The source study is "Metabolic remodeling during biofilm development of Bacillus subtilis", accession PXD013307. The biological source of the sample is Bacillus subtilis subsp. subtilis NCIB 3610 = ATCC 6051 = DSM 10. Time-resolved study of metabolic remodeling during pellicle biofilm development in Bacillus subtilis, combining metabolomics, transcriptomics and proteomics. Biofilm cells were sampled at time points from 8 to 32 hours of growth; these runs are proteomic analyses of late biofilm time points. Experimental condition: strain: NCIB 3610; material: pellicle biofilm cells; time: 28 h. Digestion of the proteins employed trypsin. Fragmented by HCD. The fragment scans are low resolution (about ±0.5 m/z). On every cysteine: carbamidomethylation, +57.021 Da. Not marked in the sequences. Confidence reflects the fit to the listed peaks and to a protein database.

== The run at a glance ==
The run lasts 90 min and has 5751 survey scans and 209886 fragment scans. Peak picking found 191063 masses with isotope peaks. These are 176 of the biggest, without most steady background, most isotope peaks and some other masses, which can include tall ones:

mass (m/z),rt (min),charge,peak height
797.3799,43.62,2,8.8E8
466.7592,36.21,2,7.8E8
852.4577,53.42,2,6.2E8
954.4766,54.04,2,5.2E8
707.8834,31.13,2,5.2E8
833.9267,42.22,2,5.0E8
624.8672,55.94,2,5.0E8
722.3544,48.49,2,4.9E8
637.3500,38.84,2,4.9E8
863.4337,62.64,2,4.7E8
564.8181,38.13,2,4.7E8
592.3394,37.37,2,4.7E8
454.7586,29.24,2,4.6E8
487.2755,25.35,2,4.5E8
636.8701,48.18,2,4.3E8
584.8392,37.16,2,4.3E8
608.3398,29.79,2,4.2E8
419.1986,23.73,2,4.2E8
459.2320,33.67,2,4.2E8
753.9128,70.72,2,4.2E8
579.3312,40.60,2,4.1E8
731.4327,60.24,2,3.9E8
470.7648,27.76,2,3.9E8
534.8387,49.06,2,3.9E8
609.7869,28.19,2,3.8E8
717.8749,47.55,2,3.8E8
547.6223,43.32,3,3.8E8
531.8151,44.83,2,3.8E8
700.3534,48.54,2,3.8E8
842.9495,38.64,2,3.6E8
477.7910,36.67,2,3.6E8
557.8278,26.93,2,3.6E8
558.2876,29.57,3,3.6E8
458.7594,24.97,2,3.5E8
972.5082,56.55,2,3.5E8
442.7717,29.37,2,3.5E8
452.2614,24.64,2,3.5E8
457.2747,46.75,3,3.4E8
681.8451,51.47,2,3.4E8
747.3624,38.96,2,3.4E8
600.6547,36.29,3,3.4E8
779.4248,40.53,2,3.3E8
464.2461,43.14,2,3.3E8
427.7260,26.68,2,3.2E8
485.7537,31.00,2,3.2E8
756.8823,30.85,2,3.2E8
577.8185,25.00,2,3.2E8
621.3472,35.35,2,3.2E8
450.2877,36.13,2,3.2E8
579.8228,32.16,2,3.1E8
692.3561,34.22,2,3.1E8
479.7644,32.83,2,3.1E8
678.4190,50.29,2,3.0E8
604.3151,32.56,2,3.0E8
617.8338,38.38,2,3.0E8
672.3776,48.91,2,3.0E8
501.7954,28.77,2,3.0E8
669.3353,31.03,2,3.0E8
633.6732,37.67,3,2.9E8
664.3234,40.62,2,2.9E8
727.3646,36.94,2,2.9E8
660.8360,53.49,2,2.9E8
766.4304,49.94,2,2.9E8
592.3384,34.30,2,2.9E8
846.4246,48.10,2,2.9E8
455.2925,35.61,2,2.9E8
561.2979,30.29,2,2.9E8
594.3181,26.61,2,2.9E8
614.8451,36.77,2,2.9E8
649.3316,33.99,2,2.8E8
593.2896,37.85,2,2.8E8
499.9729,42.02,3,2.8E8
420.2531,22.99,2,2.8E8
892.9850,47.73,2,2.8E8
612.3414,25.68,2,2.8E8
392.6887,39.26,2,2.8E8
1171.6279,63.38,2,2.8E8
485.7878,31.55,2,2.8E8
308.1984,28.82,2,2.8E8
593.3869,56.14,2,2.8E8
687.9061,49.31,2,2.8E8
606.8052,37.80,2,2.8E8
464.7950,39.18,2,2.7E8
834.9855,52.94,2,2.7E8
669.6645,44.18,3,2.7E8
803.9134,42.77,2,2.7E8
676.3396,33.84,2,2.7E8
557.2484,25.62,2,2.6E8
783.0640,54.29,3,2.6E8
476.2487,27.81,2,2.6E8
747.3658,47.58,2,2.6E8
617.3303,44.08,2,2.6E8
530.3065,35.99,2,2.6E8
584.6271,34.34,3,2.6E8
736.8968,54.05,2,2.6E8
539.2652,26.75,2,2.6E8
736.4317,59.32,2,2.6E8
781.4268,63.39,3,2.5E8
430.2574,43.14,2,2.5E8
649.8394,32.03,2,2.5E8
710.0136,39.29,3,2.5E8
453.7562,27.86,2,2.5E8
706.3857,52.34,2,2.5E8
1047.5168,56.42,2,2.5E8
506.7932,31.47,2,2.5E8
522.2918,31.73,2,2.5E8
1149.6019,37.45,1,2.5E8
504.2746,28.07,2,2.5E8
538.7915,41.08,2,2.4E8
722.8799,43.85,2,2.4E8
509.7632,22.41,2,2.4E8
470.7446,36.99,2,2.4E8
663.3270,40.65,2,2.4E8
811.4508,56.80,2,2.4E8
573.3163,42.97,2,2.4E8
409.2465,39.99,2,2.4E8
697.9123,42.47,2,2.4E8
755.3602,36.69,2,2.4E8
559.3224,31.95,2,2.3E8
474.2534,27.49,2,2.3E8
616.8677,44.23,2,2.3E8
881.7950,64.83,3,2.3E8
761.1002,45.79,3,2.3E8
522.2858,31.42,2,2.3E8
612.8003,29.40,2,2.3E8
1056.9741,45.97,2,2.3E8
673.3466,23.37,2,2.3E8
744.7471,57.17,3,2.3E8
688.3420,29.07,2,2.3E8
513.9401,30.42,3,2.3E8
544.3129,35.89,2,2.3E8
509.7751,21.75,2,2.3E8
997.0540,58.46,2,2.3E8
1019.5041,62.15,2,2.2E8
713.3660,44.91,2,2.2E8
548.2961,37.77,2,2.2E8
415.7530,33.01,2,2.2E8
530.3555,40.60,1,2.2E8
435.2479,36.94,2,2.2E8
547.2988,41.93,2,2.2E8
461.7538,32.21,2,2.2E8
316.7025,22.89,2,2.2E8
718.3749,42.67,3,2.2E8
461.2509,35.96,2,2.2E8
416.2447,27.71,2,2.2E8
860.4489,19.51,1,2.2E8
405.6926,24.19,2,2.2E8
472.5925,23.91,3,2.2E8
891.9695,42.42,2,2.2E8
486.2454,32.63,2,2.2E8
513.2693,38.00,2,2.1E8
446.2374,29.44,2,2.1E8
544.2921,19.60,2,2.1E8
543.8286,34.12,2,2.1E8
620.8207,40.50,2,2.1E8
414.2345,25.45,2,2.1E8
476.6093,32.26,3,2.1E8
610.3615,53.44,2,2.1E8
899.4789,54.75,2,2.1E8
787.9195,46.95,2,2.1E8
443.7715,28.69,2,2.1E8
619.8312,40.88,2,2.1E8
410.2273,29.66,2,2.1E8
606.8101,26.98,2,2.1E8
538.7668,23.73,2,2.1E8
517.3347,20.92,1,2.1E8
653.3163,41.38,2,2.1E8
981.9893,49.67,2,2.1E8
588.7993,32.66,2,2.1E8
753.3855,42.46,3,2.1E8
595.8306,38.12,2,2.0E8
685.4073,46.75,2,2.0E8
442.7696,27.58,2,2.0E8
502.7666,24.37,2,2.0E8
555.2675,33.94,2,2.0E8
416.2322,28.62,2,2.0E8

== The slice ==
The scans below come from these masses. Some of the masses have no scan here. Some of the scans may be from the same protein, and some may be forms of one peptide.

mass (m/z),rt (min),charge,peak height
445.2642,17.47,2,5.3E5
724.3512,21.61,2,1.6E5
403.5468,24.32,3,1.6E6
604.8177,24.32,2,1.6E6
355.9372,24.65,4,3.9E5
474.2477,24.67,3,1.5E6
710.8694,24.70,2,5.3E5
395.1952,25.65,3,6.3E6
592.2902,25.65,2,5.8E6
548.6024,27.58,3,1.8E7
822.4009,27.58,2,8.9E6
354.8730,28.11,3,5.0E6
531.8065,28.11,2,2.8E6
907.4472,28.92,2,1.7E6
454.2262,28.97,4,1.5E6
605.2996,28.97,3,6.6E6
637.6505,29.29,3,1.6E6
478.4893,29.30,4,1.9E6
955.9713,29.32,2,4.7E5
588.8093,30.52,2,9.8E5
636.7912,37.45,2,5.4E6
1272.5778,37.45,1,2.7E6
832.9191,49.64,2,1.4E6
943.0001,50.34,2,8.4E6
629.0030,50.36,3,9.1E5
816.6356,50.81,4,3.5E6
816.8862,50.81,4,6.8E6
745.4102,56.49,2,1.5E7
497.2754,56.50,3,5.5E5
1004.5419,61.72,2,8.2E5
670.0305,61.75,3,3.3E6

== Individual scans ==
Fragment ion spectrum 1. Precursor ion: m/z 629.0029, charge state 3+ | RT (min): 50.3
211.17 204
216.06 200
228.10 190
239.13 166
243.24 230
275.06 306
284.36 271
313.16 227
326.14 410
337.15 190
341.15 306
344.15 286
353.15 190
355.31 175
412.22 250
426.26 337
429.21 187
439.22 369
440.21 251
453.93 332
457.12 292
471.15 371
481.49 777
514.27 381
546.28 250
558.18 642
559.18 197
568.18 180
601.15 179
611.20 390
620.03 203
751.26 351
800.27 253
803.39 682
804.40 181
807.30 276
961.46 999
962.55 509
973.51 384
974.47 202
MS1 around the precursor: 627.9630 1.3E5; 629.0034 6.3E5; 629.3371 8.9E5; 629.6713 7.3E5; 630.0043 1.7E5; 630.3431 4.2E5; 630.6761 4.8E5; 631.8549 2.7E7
Interpreted peaks: {"y6": 751.26, "y8 +PI": 961.46, "y8²⁺": 481.49, "b2 +NC": 275.06, "b4 +PV": 471.15, "b5 +P": 568.18, "b8-H2O": 807.30, "b9-H2O²⁺": 453.93, "a3": 344.15, "y8+i": 962.55}
Candidate peptides:
* NCPVPVGTVPIYQALEK	fairly confident, 90%
Protein: Phosphomethylpyrimidine synthase (thiC, P45740)

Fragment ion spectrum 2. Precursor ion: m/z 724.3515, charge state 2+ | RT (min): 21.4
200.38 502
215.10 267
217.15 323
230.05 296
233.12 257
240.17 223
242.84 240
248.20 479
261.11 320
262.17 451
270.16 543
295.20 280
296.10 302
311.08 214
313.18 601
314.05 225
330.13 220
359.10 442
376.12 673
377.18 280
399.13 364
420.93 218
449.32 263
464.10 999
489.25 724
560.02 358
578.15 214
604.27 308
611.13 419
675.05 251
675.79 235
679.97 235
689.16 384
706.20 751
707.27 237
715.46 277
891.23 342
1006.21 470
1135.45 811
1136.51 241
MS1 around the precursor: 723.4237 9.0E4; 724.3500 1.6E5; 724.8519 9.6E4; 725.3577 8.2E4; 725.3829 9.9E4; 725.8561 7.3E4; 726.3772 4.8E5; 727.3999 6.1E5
Interpreted peaks: {"y2 +DK": 262.17, "y3 +N": 376.12, "y4 +L": 489.25, "y5 +D": 604.27, "y8 +SEA": 891.23, "y9 +D": 1006.21, "y10 +E": 1135.45, "b3 +AKL": 313.18, "y12-H2O²⁺": 679.97, "b3-H2O": 295.20, "b3-NH3": 296.10, "parent-H2O²⁺": 715.46, "y10+i": 1136.51}
Candidate peptides:
* AKLEDSEADLNDK	confident, 99%
Protein: Peptidoglycan DL-endopeptidase CwlO (cwlO, P40767)

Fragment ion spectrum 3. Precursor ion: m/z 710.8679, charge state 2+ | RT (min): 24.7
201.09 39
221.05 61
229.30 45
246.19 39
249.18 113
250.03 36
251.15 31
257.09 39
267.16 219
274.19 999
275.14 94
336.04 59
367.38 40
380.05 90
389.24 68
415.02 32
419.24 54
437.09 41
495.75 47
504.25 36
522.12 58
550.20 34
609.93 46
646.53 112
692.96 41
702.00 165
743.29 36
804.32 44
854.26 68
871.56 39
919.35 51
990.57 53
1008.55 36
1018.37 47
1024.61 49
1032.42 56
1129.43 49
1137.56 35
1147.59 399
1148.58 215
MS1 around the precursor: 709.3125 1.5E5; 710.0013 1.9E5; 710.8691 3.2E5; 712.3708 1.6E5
Interpreted peaks: {"y2 +VR": 274.19, "y3 +D": 389.24, "y4 +D": 504.25, "y7 +PNR": 871.56, "y11²⁺": 646.53, "b2 +EH": 267.16, "b3 +L": 380.05, "b4 +G": 437.09, "b5 +L": 550.20, "b9": 1032.42, "b10 +D": 1147.59, "y2-NH3": 257.09, "y9-NH3": 1024.61, "y10-NH3": 1137.56, "b2-H2O": 249.18, "b4-H2O": 419.24, "b7-H2O": 743.29, "parent-H2O²⁺": 702.00, "b10+i": 1148.58}
Candidate peptides:
* EHLGLPNRDDVR	confident, 99%
Protein: Phosphomethylpyrimidine synthase (thiC, P45740)

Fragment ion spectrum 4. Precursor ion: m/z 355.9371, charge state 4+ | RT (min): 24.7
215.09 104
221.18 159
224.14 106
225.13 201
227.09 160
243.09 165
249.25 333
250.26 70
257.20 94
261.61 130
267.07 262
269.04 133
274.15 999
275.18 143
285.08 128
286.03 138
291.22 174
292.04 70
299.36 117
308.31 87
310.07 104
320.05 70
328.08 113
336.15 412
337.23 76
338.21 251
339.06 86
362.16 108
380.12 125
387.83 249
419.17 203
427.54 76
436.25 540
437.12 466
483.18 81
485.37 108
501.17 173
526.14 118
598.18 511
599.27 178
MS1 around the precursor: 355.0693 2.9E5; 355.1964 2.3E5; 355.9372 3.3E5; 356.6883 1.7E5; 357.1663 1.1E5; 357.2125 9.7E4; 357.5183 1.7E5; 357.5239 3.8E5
The same neutral mass as scan 3, in a different charge state and at about the same time. The peaks in common include scan 3's b2, b3 and y2.
Interpreted peaks: {"y2 +VR": 274.15, "y6²⁺": 387.83, "y7²⁺ +P": 436.25, "b2 +EH": 267.07, "b3 +L": 380.12, "b3-H2O": 362.16, "b4-H2O": 419.17}
Candidate peptides:
* EHLGLPNRDDVR	confident, 99%
Protein: Phosphomethylpyrimidine synthase (thiC, P45740)

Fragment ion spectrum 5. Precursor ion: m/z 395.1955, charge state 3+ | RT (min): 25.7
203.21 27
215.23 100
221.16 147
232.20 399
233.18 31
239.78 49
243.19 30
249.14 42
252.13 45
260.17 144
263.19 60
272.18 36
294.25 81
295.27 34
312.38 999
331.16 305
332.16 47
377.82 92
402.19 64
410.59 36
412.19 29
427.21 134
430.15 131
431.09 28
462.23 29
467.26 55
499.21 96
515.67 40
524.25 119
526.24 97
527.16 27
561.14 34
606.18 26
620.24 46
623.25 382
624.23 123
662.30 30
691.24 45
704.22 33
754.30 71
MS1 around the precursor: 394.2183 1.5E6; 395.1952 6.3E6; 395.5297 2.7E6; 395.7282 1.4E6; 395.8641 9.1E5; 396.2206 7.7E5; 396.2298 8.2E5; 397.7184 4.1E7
Interpreted peaks: {"y3 +DHR": 427.21, "y4 +V": 526.24, "y5 +P": 623.25, "y6 +M": 754.30, "y6²⁺": 377.82, "b2 +CV": 260.17, "b3 +A": 331.16, "b4 +V": 430.15, "b5 +M": 561.14, "y2-H2O": 294.25, "b4-H2O": 412.19, "a2": 232.20, "y5²⁺ or y2": 312.38, "b4+i": 431.09, "y4+i": 527.16, "y5+i": 624.23}
Candidate peptides:
* CVAVMPVDHR	confident, 99%
Protein: Putative esterase ComA2 (yuxO, P14205)

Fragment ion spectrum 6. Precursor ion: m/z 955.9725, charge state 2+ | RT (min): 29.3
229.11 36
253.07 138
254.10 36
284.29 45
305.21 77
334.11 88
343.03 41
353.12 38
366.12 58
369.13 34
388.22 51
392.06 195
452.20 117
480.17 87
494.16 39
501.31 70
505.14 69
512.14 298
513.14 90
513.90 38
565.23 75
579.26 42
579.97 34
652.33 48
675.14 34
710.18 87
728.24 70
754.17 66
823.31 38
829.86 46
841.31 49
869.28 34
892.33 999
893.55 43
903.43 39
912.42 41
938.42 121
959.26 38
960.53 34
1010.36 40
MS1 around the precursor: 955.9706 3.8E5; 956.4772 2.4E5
Interpreted peaks: {"y2 +HK": 284.29, "y4 +PM": 512.14, "y15²⁺": 829.86, "b2 +HD": 253.07, "b4 +VQ": 480.17, "b5 +V": 579.26, "b6 +M": 710.18, "b7 +I": 823.31, "y4-H2O": 494.16, "b3-H2O": 334.11, "a4": 452.20, "y4+i": 513.14}
Candidate peptides:
* HDVQVMIEGPGHVPMHK	confident, 99%
Protein: Phosphomethylpyrimidine synthase (thiC, P45740)

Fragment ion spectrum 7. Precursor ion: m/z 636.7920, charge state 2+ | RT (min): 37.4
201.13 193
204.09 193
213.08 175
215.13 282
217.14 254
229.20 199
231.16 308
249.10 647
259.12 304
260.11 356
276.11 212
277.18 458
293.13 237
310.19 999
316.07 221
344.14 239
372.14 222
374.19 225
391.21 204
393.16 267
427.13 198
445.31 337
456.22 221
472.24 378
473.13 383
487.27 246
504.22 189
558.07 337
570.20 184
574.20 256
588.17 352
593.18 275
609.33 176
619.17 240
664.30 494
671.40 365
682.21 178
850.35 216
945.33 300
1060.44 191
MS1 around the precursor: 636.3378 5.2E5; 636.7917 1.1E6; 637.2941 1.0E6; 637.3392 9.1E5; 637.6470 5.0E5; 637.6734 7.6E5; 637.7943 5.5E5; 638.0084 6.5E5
Interpreted peaks: {"y2 +YQ": 310.19, "b2 +EF": 277.18, "b8": 850.35, "y2-NH3": 293.13, "b2-H2O": 259.12, "b4-H2O": 473.13, "b5-H2O": 574.20, "a2": 249.10}
Candidate peptides:
* EFVDTGSNLYQ	fairly confident, 90%
Protein: Phosphomethylpyrimidine synthase (thiC, P45740)

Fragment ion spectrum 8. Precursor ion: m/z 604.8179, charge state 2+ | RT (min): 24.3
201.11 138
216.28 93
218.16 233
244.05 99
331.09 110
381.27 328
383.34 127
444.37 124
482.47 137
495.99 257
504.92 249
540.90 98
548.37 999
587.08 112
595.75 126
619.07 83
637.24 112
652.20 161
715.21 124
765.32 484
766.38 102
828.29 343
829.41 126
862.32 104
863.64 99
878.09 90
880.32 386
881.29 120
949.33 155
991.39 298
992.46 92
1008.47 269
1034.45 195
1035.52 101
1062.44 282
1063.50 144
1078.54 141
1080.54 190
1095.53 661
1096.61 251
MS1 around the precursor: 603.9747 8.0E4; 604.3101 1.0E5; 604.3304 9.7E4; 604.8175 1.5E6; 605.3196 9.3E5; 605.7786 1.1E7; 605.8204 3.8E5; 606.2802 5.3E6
Interpreted peaks: {"y2 +AK": 218.16, "y3 +Y": 381.27, "y5 +RD": 652.20, "y6 +I": 765.32, "y6²⁺": 383.34, "y7 +D": 880.32, "y8 +Q": 1008.47, "y8²⁺": 504.92, "y9 +S": 1095.53, "y9²⁺": 548.37, "b2 +IS": 201.11, "b4 +QD": 444.37, "b7 +IRD": 828.29, "b8 +Y": 991.39, "b9 +A": 1062.44, "y7-H2O": 862.32, "a9": 1034.45, "parent-H2O²⁺": 595.75, "y6+i": 766.38, "b7+i": 829.41, "y7+i": 881.29, "b8+i": 992.46, "b9+i": 1063.50, "y9+i": 1096.61}
Candidate peptides:
* ISQDIRDYAK	confident, 99%
Protein: Phosphomethylpyrimidine synthase (thiC, P45740)

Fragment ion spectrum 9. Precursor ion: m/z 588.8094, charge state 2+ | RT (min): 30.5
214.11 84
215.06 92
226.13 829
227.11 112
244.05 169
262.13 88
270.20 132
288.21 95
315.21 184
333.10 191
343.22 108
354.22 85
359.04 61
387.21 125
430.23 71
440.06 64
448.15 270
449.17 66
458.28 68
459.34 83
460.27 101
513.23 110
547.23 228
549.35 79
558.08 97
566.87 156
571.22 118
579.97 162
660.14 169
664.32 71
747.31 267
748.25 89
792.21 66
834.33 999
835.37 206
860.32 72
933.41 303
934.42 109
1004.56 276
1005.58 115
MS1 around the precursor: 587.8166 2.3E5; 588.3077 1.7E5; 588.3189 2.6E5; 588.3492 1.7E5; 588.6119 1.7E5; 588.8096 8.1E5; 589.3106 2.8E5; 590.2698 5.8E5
Interpreted peaks: {"y2 +DK": 262.13, "y3 +A": 333.10, "y4 +D": 448.15, "y5 +V": 547.23, "y6 +I": 660.14, "y7 +S": 747.31, "y8 +S": 834.33, "y9 +V": 933.41, "y10 +A": 1004.56, "b3 +ATA": 244.05, "b4 +V": 343.22, "b5 +S": 430.23, "b3-H2O": 226.13, "parent-H2O²⁺": 579.97, "y4+i": 449.17, "y7+i": 748.25, "y8+i": 835.37, "y9+i": 934.42, "y10+i": 1005.58}
Candidate peptides:
* ATAVSSIVDADK	confident, 99%
Protein: Peptidoglycan DL-endopeptidase CwlO (cwlO, P40767)

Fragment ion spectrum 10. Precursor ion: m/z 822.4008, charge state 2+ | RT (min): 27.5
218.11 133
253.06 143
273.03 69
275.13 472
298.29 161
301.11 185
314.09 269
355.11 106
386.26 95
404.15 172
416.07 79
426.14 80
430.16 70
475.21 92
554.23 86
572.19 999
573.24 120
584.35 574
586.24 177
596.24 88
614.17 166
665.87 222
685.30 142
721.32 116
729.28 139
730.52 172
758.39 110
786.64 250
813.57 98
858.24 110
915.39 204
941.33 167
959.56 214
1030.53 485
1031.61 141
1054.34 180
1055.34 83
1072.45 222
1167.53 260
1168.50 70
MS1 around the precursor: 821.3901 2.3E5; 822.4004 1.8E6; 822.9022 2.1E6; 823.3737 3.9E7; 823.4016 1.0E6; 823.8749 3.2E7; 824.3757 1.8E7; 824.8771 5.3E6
Interpreted peaks: {"y2 +AK": 218.11, "y3 +G": 275.13, "y4 +E": 404.15, "y5 +A": 475.21, "y6 +P": 572.19, "y7 +L": 685.30, "y9 +ET": 915.39, "y10 +D": 1030.53, "y11 +H": 1167.53, "y11²⁺": 584.35, "y12²⁺ +Y": 665.87, "y13²⁺ +E": 730.52, "b3 +ALE": 314.09, "b5 +YH": 614.17, "b6 +D": 729.28, "b7 +E": 858.24, "b7²⁺": 430.16, "b9 +TL": 1072.45, "y6-H2O": 554.23, "y13-H2O²⁺": 721.32, "b5-H2O": 596.24, "b8-H2O": 941.33, "b9-H2O": 1054.34, "a5": 586.24, "parent-H2O²⁺": 813.57, "y6+i": 573.24, "y10+i": 1031.61, "b9-H2O+i": 1055.34, "y11+i": 1168.50}
Candidate peptides:
* ALEYHDETLPAEGAK	confident, 99%
Protein: Phosphomethylpyrimidine synthase (thiC, P45740)

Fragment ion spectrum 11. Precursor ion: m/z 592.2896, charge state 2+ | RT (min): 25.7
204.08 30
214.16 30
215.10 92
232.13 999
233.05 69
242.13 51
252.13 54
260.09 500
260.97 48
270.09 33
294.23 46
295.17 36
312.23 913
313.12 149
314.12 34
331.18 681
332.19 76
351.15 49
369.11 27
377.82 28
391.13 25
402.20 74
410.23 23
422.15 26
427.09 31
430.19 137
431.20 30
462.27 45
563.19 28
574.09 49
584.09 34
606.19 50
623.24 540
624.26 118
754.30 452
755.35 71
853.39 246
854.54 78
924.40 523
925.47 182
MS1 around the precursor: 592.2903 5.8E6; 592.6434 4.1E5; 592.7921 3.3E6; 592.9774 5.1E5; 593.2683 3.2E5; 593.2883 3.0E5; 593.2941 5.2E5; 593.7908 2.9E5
The same neutral mass as scan 5, at another charge and at about the same time. The peaks in common include that scan's b2, b3, b4, y5, y6 and y6²⁺.
Interpreted peaks: {"y2 +HR": 312.23, "y5 +PVD": 623.24, "y6 +M": 754.30, "y6²⁺": 377.82, "y7 +V": 853.39, "y8 +A": 924.40, "b2 +CV": 260.09, "b3 +A": 331.18, "b4 +V": 430.19, "y2-H2O": 294.23, "y3-NH3": 410.23, "y5-NH3": 606.19, "b2-H2O": 242.13, "a2": 232.13, "a4": 402.20, "b4+i": 431.20, "y5+i": 624.26, "y6+i": 755.35, "y7+i": 854.54, "y8+i": 925.47}
Candidate peptides:
* CVAVMPVDHR	confident, 99%
Protein: Putative esterase ComA2 (yuxO, P14205)

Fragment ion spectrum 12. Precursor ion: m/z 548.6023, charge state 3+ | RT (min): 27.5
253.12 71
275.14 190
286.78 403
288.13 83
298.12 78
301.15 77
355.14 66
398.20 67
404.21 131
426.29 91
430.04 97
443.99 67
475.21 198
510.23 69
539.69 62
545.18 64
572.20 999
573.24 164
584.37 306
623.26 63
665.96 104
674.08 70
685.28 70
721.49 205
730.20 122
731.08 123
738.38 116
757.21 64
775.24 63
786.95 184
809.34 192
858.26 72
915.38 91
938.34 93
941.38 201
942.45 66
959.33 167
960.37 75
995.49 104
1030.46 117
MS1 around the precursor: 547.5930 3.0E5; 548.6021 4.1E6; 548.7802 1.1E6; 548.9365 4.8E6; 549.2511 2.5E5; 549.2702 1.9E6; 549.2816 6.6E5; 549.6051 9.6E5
The same neutral mass as scan 10, in a different charge state and at about the same time. Shared peaks include scan 10's y4, y5, y6, y9, y10, y11²⁺, y12²⁺ and y13²⁺.
Interpreted peaks: {"y3 +GAK": 275.14, "y4 +E": 404.21, "y5 +A": 475.21, "y6 +P": 572.20, "y6²⁺": 286.78, "y9 +ETL": 915.38, "y10 +D": 1030.46, "y11²⁺ +H": 584.37, "y12²⁺ +Y": 665.96, "y13²⁺ +E": 730.20, "y14²⁺ +L": 786.95, "b7": 858.26, "b7²⁺": 430.04, "b8 +T": 959.33, "y13-H2O²⁺": 721.49, "b8-H2O": 941.38, "y6+i": 573.24, "b8-H2O+i": 942.45, "b8+i": 960.37}
Candidate peptides:
* ALEYHDETLPAEGAK	confident, 99%
Protein: Phosphomethylpyrimidine synthase (thiC, P45740)

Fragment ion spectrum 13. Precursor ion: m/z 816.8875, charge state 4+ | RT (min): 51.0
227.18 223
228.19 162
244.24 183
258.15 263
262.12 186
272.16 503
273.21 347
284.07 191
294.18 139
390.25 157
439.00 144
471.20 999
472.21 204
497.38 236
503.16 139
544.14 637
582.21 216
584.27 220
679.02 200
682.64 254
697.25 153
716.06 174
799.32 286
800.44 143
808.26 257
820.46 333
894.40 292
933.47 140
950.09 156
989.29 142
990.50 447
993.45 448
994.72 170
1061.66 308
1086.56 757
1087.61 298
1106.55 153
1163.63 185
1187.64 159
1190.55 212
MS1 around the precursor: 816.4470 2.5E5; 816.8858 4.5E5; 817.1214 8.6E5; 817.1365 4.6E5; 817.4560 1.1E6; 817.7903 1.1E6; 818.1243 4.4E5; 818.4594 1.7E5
Interpreted peaks: nothing assigned
Candidate peptides: no confident match

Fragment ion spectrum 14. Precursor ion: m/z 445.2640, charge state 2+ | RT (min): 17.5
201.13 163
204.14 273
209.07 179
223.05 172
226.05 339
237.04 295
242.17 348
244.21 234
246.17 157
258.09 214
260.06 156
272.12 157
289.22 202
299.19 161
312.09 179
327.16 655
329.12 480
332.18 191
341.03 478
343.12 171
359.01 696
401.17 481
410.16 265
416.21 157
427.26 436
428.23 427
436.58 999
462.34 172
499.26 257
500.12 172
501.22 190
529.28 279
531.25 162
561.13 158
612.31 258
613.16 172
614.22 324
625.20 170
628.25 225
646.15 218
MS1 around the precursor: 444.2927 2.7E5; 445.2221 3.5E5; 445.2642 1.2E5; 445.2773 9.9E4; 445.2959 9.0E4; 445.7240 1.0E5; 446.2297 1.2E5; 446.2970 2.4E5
Interpreted peaks: {"y5": 531.25, "b2 +RT": 258.09, "b3 +T": 359.01, "b4 +G": 416.21, "b5 +I": 529.28, "b6 +V": 628.25, "y3-H2O": 343.12, "b3-H2O": 341.03, "parent-H2O²⁺": 436.58}
Candidate peptides:
* RTTGIVSR	doubtful, 35%
Protein: Phosphomethylpyrimidine synthase (thiC, P45740), if the peptide is right

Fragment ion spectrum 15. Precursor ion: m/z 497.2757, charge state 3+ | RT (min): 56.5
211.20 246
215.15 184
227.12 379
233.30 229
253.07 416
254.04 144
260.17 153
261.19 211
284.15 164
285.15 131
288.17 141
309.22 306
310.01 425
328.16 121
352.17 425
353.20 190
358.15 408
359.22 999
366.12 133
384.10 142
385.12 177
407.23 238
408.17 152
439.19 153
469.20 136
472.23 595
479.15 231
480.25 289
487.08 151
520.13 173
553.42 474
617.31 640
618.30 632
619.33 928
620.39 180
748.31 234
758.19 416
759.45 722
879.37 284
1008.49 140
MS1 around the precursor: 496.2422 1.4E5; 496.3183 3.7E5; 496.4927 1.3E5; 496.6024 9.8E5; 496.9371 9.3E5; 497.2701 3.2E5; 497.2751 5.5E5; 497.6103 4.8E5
Interpreted peaks: {"y2 +IR": 288.17, "y3 +A": 359.22, "y4 +I": 472.23, "y5 +F": 619.33, "y6 +E": 748.31, "y7 +M": 879.37, "y8 +E": 1008.49, "y9²⁺ +P": 553.42, "b3 +GII": 284.15, "b4 +T": 385.12, "y6-NH3²⁺ or y6-H2O²⁺": 366.12, "y5+i": 620.39}
Candidate peptides:
* GIITPEMEFIAIR	confident, 99%
Protein: Phosphomethylpyrimidine synthase (thiC, P45740)

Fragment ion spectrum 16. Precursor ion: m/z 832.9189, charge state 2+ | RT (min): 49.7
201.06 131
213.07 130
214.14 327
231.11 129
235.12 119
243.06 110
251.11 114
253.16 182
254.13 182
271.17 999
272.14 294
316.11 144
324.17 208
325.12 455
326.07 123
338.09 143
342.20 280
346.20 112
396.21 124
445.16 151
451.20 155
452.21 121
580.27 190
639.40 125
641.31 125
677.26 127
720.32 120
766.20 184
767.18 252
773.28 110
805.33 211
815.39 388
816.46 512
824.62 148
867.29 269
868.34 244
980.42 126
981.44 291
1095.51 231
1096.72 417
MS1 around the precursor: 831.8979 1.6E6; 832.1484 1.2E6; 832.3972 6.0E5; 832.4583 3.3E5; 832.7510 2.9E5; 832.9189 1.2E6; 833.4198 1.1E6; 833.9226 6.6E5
Interpreted peaks: {"y2 +YR": 338.09, "y3 +I": 451.20, "y4 +E": 580.27, "y5 +W": 766.20, "y6 +T": 867.29, "y7 +L": 980.42, "y8 +D": 1095.51, "b2 +VN": 214.14, "b3 +G": 271.17, "b3-H2O": 253.16, "a3": 243.06, "a4": 342.20}
Candidate peptides:
* VNGVAEDLTWEIYR	confident, 98%
Protein: Phosphomethylpyrimidine synthase (thiC, P45740)

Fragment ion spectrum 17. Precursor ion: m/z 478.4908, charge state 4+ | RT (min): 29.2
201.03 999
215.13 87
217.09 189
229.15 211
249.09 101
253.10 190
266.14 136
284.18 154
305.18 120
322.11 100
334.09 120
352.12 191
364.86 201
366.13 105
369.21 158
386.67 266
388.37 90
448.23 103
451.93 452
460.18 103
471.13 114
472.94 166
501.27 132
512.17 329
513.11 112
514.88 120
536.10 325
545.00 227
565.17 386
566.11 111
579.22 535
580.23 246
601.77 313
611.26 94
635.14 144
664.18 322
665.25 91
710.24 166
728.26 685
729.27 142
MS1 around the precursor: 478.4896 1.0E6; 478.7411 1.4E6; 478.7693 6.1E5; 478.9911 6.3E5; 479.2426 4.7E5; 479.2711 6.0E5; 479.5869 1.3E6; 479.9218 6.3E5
The same neutral mass as scan 6, in a different charge state and at about the same time. Shared peaks include scan 6's b2, b5, b6, y2 and y4.
Interpreted peaks: {"y2 +HK": 284.18, "y4 +PM": 512.17, "y5 +V": 611.26, "y8²⁺ +PGH": 451.93, "y11²⁺ +IEG": 601.77, "b2 +HD": 253.10, "b3 +V": 352.12, "b5 +QV": 579.22, "b6 +M": 710.24, "y2-H2O": 266.14, "b3-H2O": 334.09, "y10²⁺ or b10-H2O²⁺": 545.00, "y4+i": 513.11, "b5+i": 580.23}
Candidate peptides:
* HDVQVMIEGPGHVPMHK	confident, 99%
Protein: Phosphomethylpyrimidine synthase (thiC, P45740)

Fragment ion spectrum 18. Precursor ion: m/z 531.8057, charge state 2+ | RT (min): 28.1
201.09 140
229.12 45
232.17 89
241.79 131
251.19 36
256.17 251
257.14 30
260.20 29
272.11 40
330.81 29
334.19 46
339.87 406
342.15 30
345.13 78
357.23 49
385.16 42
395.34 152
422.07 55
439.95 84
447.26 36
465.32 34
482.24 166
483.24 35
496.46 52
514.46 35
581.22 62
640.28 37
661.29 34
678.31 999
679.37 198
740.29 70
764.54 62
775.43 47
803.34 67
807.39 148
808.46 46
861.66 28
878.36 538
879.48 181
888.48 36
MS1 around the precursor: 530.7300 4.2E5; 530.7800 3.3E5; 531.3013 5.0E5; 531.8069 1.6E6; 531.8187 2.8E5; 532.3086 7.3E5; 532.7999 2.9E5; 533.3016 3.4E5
Interpreted peaks: {"y2 +GR": 232.17, "y3 +I": 345.13, "y4 +H": 482.24, "y6 +PV": 678.31, "y6²⁺": 339.87, "y7 +E": 807.39, "y8 +A": 878.36, "y8²⁺": 439.95, "b3 +AIA": 256.17, "b4 +E": 385.16, "b9": 888.48, "y6-NH3": 661.29, "y7-H2O²⁺": 395.34, "a4": 357.23, "y4+i": 483.24, "y6+i": 679.37, "y7+i": 808.46, "y8+i": 879.48}
Candidate peptides:
* AIAEPVHIGR	confident, 99%
Protein: Putative esterase ComA2 (yuxO, P14205)

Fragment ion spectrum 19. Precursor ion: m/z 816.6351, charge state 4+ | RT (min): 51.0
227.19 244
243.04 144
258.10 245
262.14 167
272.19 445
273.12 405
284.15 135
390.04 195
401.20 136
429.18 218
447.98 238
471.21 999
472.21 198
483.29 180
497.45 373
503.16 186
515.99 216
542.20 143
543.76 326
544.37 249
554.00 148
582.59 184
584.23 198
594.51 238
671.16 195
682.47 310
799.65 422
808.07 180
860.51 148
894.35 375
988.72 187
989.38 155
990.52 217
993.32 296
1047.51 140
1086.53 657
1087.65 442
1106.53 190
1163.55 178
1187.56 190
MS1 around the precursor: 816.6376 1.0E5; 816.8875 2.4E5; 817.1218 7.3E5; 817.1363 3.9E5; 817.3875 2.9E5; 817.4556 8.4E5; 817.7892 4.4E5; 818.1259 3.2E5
Interpreted peaks: {"y16²⁺": 860.51, "y18²⁺ +FL": 990.52, "y2-NH3": 272.19, "y23³⁺ or y7": 808.07}
Candidate peptides:
* TNGHVGIYLGNGTFLNDNTSHGVSVDSMSNR	fairly confident, 85%
Protein: a variant or close relative of Peptidoglycan DL-endopeptidase CwlO (cwlO, P40767)

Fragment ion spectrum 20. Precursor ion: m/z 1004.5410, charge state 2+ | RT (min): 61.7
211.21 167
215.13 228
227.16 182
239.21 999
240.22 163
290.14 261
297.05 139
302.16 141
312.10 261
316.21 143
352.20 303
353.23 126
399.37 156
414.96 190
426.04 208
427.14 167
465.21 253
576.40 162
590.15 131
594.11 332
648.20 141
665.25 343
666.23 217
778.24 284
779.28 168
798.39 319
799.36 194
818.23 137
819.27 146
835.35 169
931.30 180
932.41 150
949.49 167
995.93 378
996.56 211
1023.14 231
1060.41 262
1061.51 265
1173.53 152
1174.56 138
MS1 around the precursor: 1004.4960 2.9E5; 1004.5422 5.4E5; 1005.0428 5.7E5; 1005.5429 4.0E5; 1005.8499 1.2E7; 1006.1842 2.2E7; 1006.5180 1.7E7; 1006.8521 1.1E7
Interpreted peaks: {"y5": 590.15, "y7 +VE": 818.23, "y8 +I": 931.30, "y9 +E": 1060.41, "y10 +I": 1173.53, "b2 +HT": 239.21, "b3 +L": 352.20, "b4 +L": 465.21, "b5 +E": 594.11, "b6 +A": 665.25, "b7 +L": 778.24, "b8 +G": 835.35, "b5-H2O": 576.40, "a2": 211.21, "b7+i": 779.28, "y10+i": 1174.56}
Candidate peptides:
* HTLLEALGIEIVENTAER	confident, 99%
Protein: Putative esterase ComA2 (yuxO, P14205)

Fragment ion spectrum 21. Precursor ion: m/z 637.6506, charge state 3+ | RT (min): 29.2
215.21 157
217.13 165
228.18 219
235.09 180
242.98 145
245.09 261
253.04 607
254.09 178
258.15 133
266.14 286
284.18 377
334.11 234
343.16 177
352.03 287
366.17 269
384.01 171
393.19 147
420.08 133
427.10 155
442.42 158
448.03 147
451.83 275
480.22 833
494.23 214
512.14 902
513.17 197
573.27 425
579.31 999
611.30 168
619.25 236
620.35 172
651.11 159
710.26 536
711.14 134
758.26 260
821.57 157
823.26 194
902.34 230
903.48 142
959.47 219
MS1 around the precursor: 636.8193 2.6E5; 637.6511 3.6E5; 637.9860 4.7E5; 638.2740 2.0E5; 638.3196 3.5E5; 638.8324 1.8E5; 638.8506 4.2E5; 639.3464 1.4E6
Same neutral mass as scan 6, in a different charge state and at about the same time. Recurring here: scan 6's b2, b5, b6, b7, y2 and y4.
Interpreted peaks: {"y2 +HK": 284.18, "y4 +PM": 512.14, "y5 +V": 611.30, "y8 +PGH": 902.34, "y8²⁺": 451.83, "y9 +G": 959.47, "b2 +HD": 253.04, "b3 +V": 352.03, "b5 +QV": 579.31, "b6 +M": 710.26, "b7 +I": 823.26, "b12²⁺": 651.11, "y2-H2O": 266.14, "y4-H2O": 494.23, "b2-H2O": 235.09, "b3-H2O": 334.11, "b11-H2O²⁺": 573.27, "b4 or y9²⁺": 480.22, "y4+i": 513.17, "b6+i": 711.14, "y8+i": 903.48}
Candidate peptides:
* HDVQVMIEGPGHVPMHK	confident, 99%
Protein: Phosphomethylpyrimidine synthase (thiC, P45740)

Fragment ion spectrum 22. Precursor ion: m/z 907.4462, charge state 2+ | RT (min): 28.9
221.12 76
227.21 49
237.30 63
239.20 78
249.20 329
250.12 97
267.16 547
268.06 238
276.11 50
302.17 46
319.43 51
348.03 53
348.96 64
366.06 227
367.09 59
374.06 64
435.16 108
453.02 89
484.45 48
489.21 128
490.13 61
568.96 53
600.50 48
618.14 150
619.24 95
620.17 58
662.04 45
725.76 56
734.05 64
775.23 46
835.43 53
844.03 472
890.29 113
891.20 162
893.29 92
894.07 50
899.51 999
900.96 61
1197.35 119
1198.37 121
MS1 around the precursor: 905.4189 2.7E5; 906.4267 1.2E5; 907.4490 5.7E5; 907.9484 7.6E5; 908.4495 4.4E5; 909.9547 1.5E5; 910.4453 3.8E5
Interpreted peaks: {"y5": 489.21, "y6 +E": 618.14, "b2 +EH": 267.16, "b3 +V": 366.06, "b4 +S": 453.02, "y3-NH3": 302.17, "b2-H2O": 249.20, "b3-H2O": 348.03, "b4-H2O": 435.16, "a2": 239.20, "b3+i": 367.09}
Candidate peptides:
* EHVSPEFVRDEVASGR	fairly confident, 90%
Protein: Phosphomethylpyrimidine synthase (thiC, P45740)

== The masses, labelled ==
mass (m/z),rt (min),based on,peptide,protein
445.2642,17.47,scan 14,RTTGIVSR (only a guess),"thiC, if the peptide is right"
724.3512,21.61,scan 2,AKLEDSEADLNDK,cwlO
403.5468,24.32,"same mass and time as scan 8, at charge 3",ISQDIRDYAK,thiC
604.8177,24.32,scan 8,ISQDIRDYAK,thiC
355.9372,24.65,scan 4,EHLGLPNRDDVR,thiC
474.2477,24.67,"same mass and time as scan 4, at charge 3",EHLGLPNRDDVR,thiC
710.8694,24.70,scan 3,EHLGLPNRDDVR,thiC
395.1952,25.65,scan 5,CVAVMPVDHR,yuxO
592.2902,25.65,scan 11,CVAVMPVDHR,yuxO
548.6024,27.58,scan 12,ALEYHDETLPAEGAK,thiC
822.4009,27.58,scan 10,ALEYHDETLPAEGAK,thiC
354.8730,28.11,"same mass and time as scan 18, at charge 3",AIAEPVHIGR,yuxO
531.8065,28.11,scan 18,AIAEPVHIGR,yuxO
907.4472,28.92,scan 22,EHVSPEFVRDEVASGR,thiC
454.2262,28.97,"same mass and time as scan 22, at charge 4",EHVSPEFVRDEVASGR,thiC
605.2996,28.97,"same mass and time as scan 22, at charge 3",EHVSPEFVRDEVASGR,thiC
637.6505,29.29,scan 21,HDVQVMIEGPGHVPMHK,thiC
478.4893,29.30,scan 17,HDVQVMIEGPGHVPMHK,thiC
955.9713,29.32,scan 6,HDVQVMIEGPGHVPMHK,thiC
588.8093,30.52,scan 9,ATAVSSIVDADK,cwlO
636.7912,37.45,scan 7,EFVDTGSNLYQ,thiC
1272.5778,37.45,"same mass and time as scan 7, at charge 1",EFVDTGSNLYQ,thiC
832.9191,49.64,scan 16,VNGVAEDLTWEIYR,thiC
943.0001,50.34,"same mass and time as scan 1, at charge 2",NCPVPVGTVPIYQALEK,thiC
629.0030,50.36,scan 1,NCPVPVGTVPIYQALEK,thiC
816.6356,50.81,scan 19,TNGHVGIYLGNGTFLNDNTSHGVSVDSMSNR,a variant or close relative of cwlO
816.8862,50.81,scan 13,unknown,-
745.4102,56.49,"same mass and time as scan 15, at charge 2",GIITPEMEFIAIR,thiC
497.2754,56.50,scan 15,GIITPEMEFIAIR,thiC
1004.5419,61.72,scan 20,HTLLEALGIEIVENTAER,yuxO
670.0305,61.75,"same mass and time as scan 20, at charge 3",HTLLEALGIEIVENTAER,yuxO

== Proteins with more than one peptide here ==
- Scans 1, 3, 4, 6, 7, 8, 10, 12, 15, 16, 17, 21 and 22: 9 peptides of Phosphomethylpyrimidine synthase (thiC, P45740). These scans cover residues 141-169, 244-274, 384-400, 458-469, 520-534, 551-560 and 580-590 of its 590 residues. Scan 14 may belong here too.
- Scans 2, 9 and 19: 3 peptides of Peptidoglycan DL-endopeptidase CwlO (cwlO, P40767) or of its close relatives.
- Scans 5, 11, 18 and 20: 3 peptides of Putative esterase ComA2 (yuxO, P14205). These scans cover residues 5-32 and 88-97 of its 126 residues.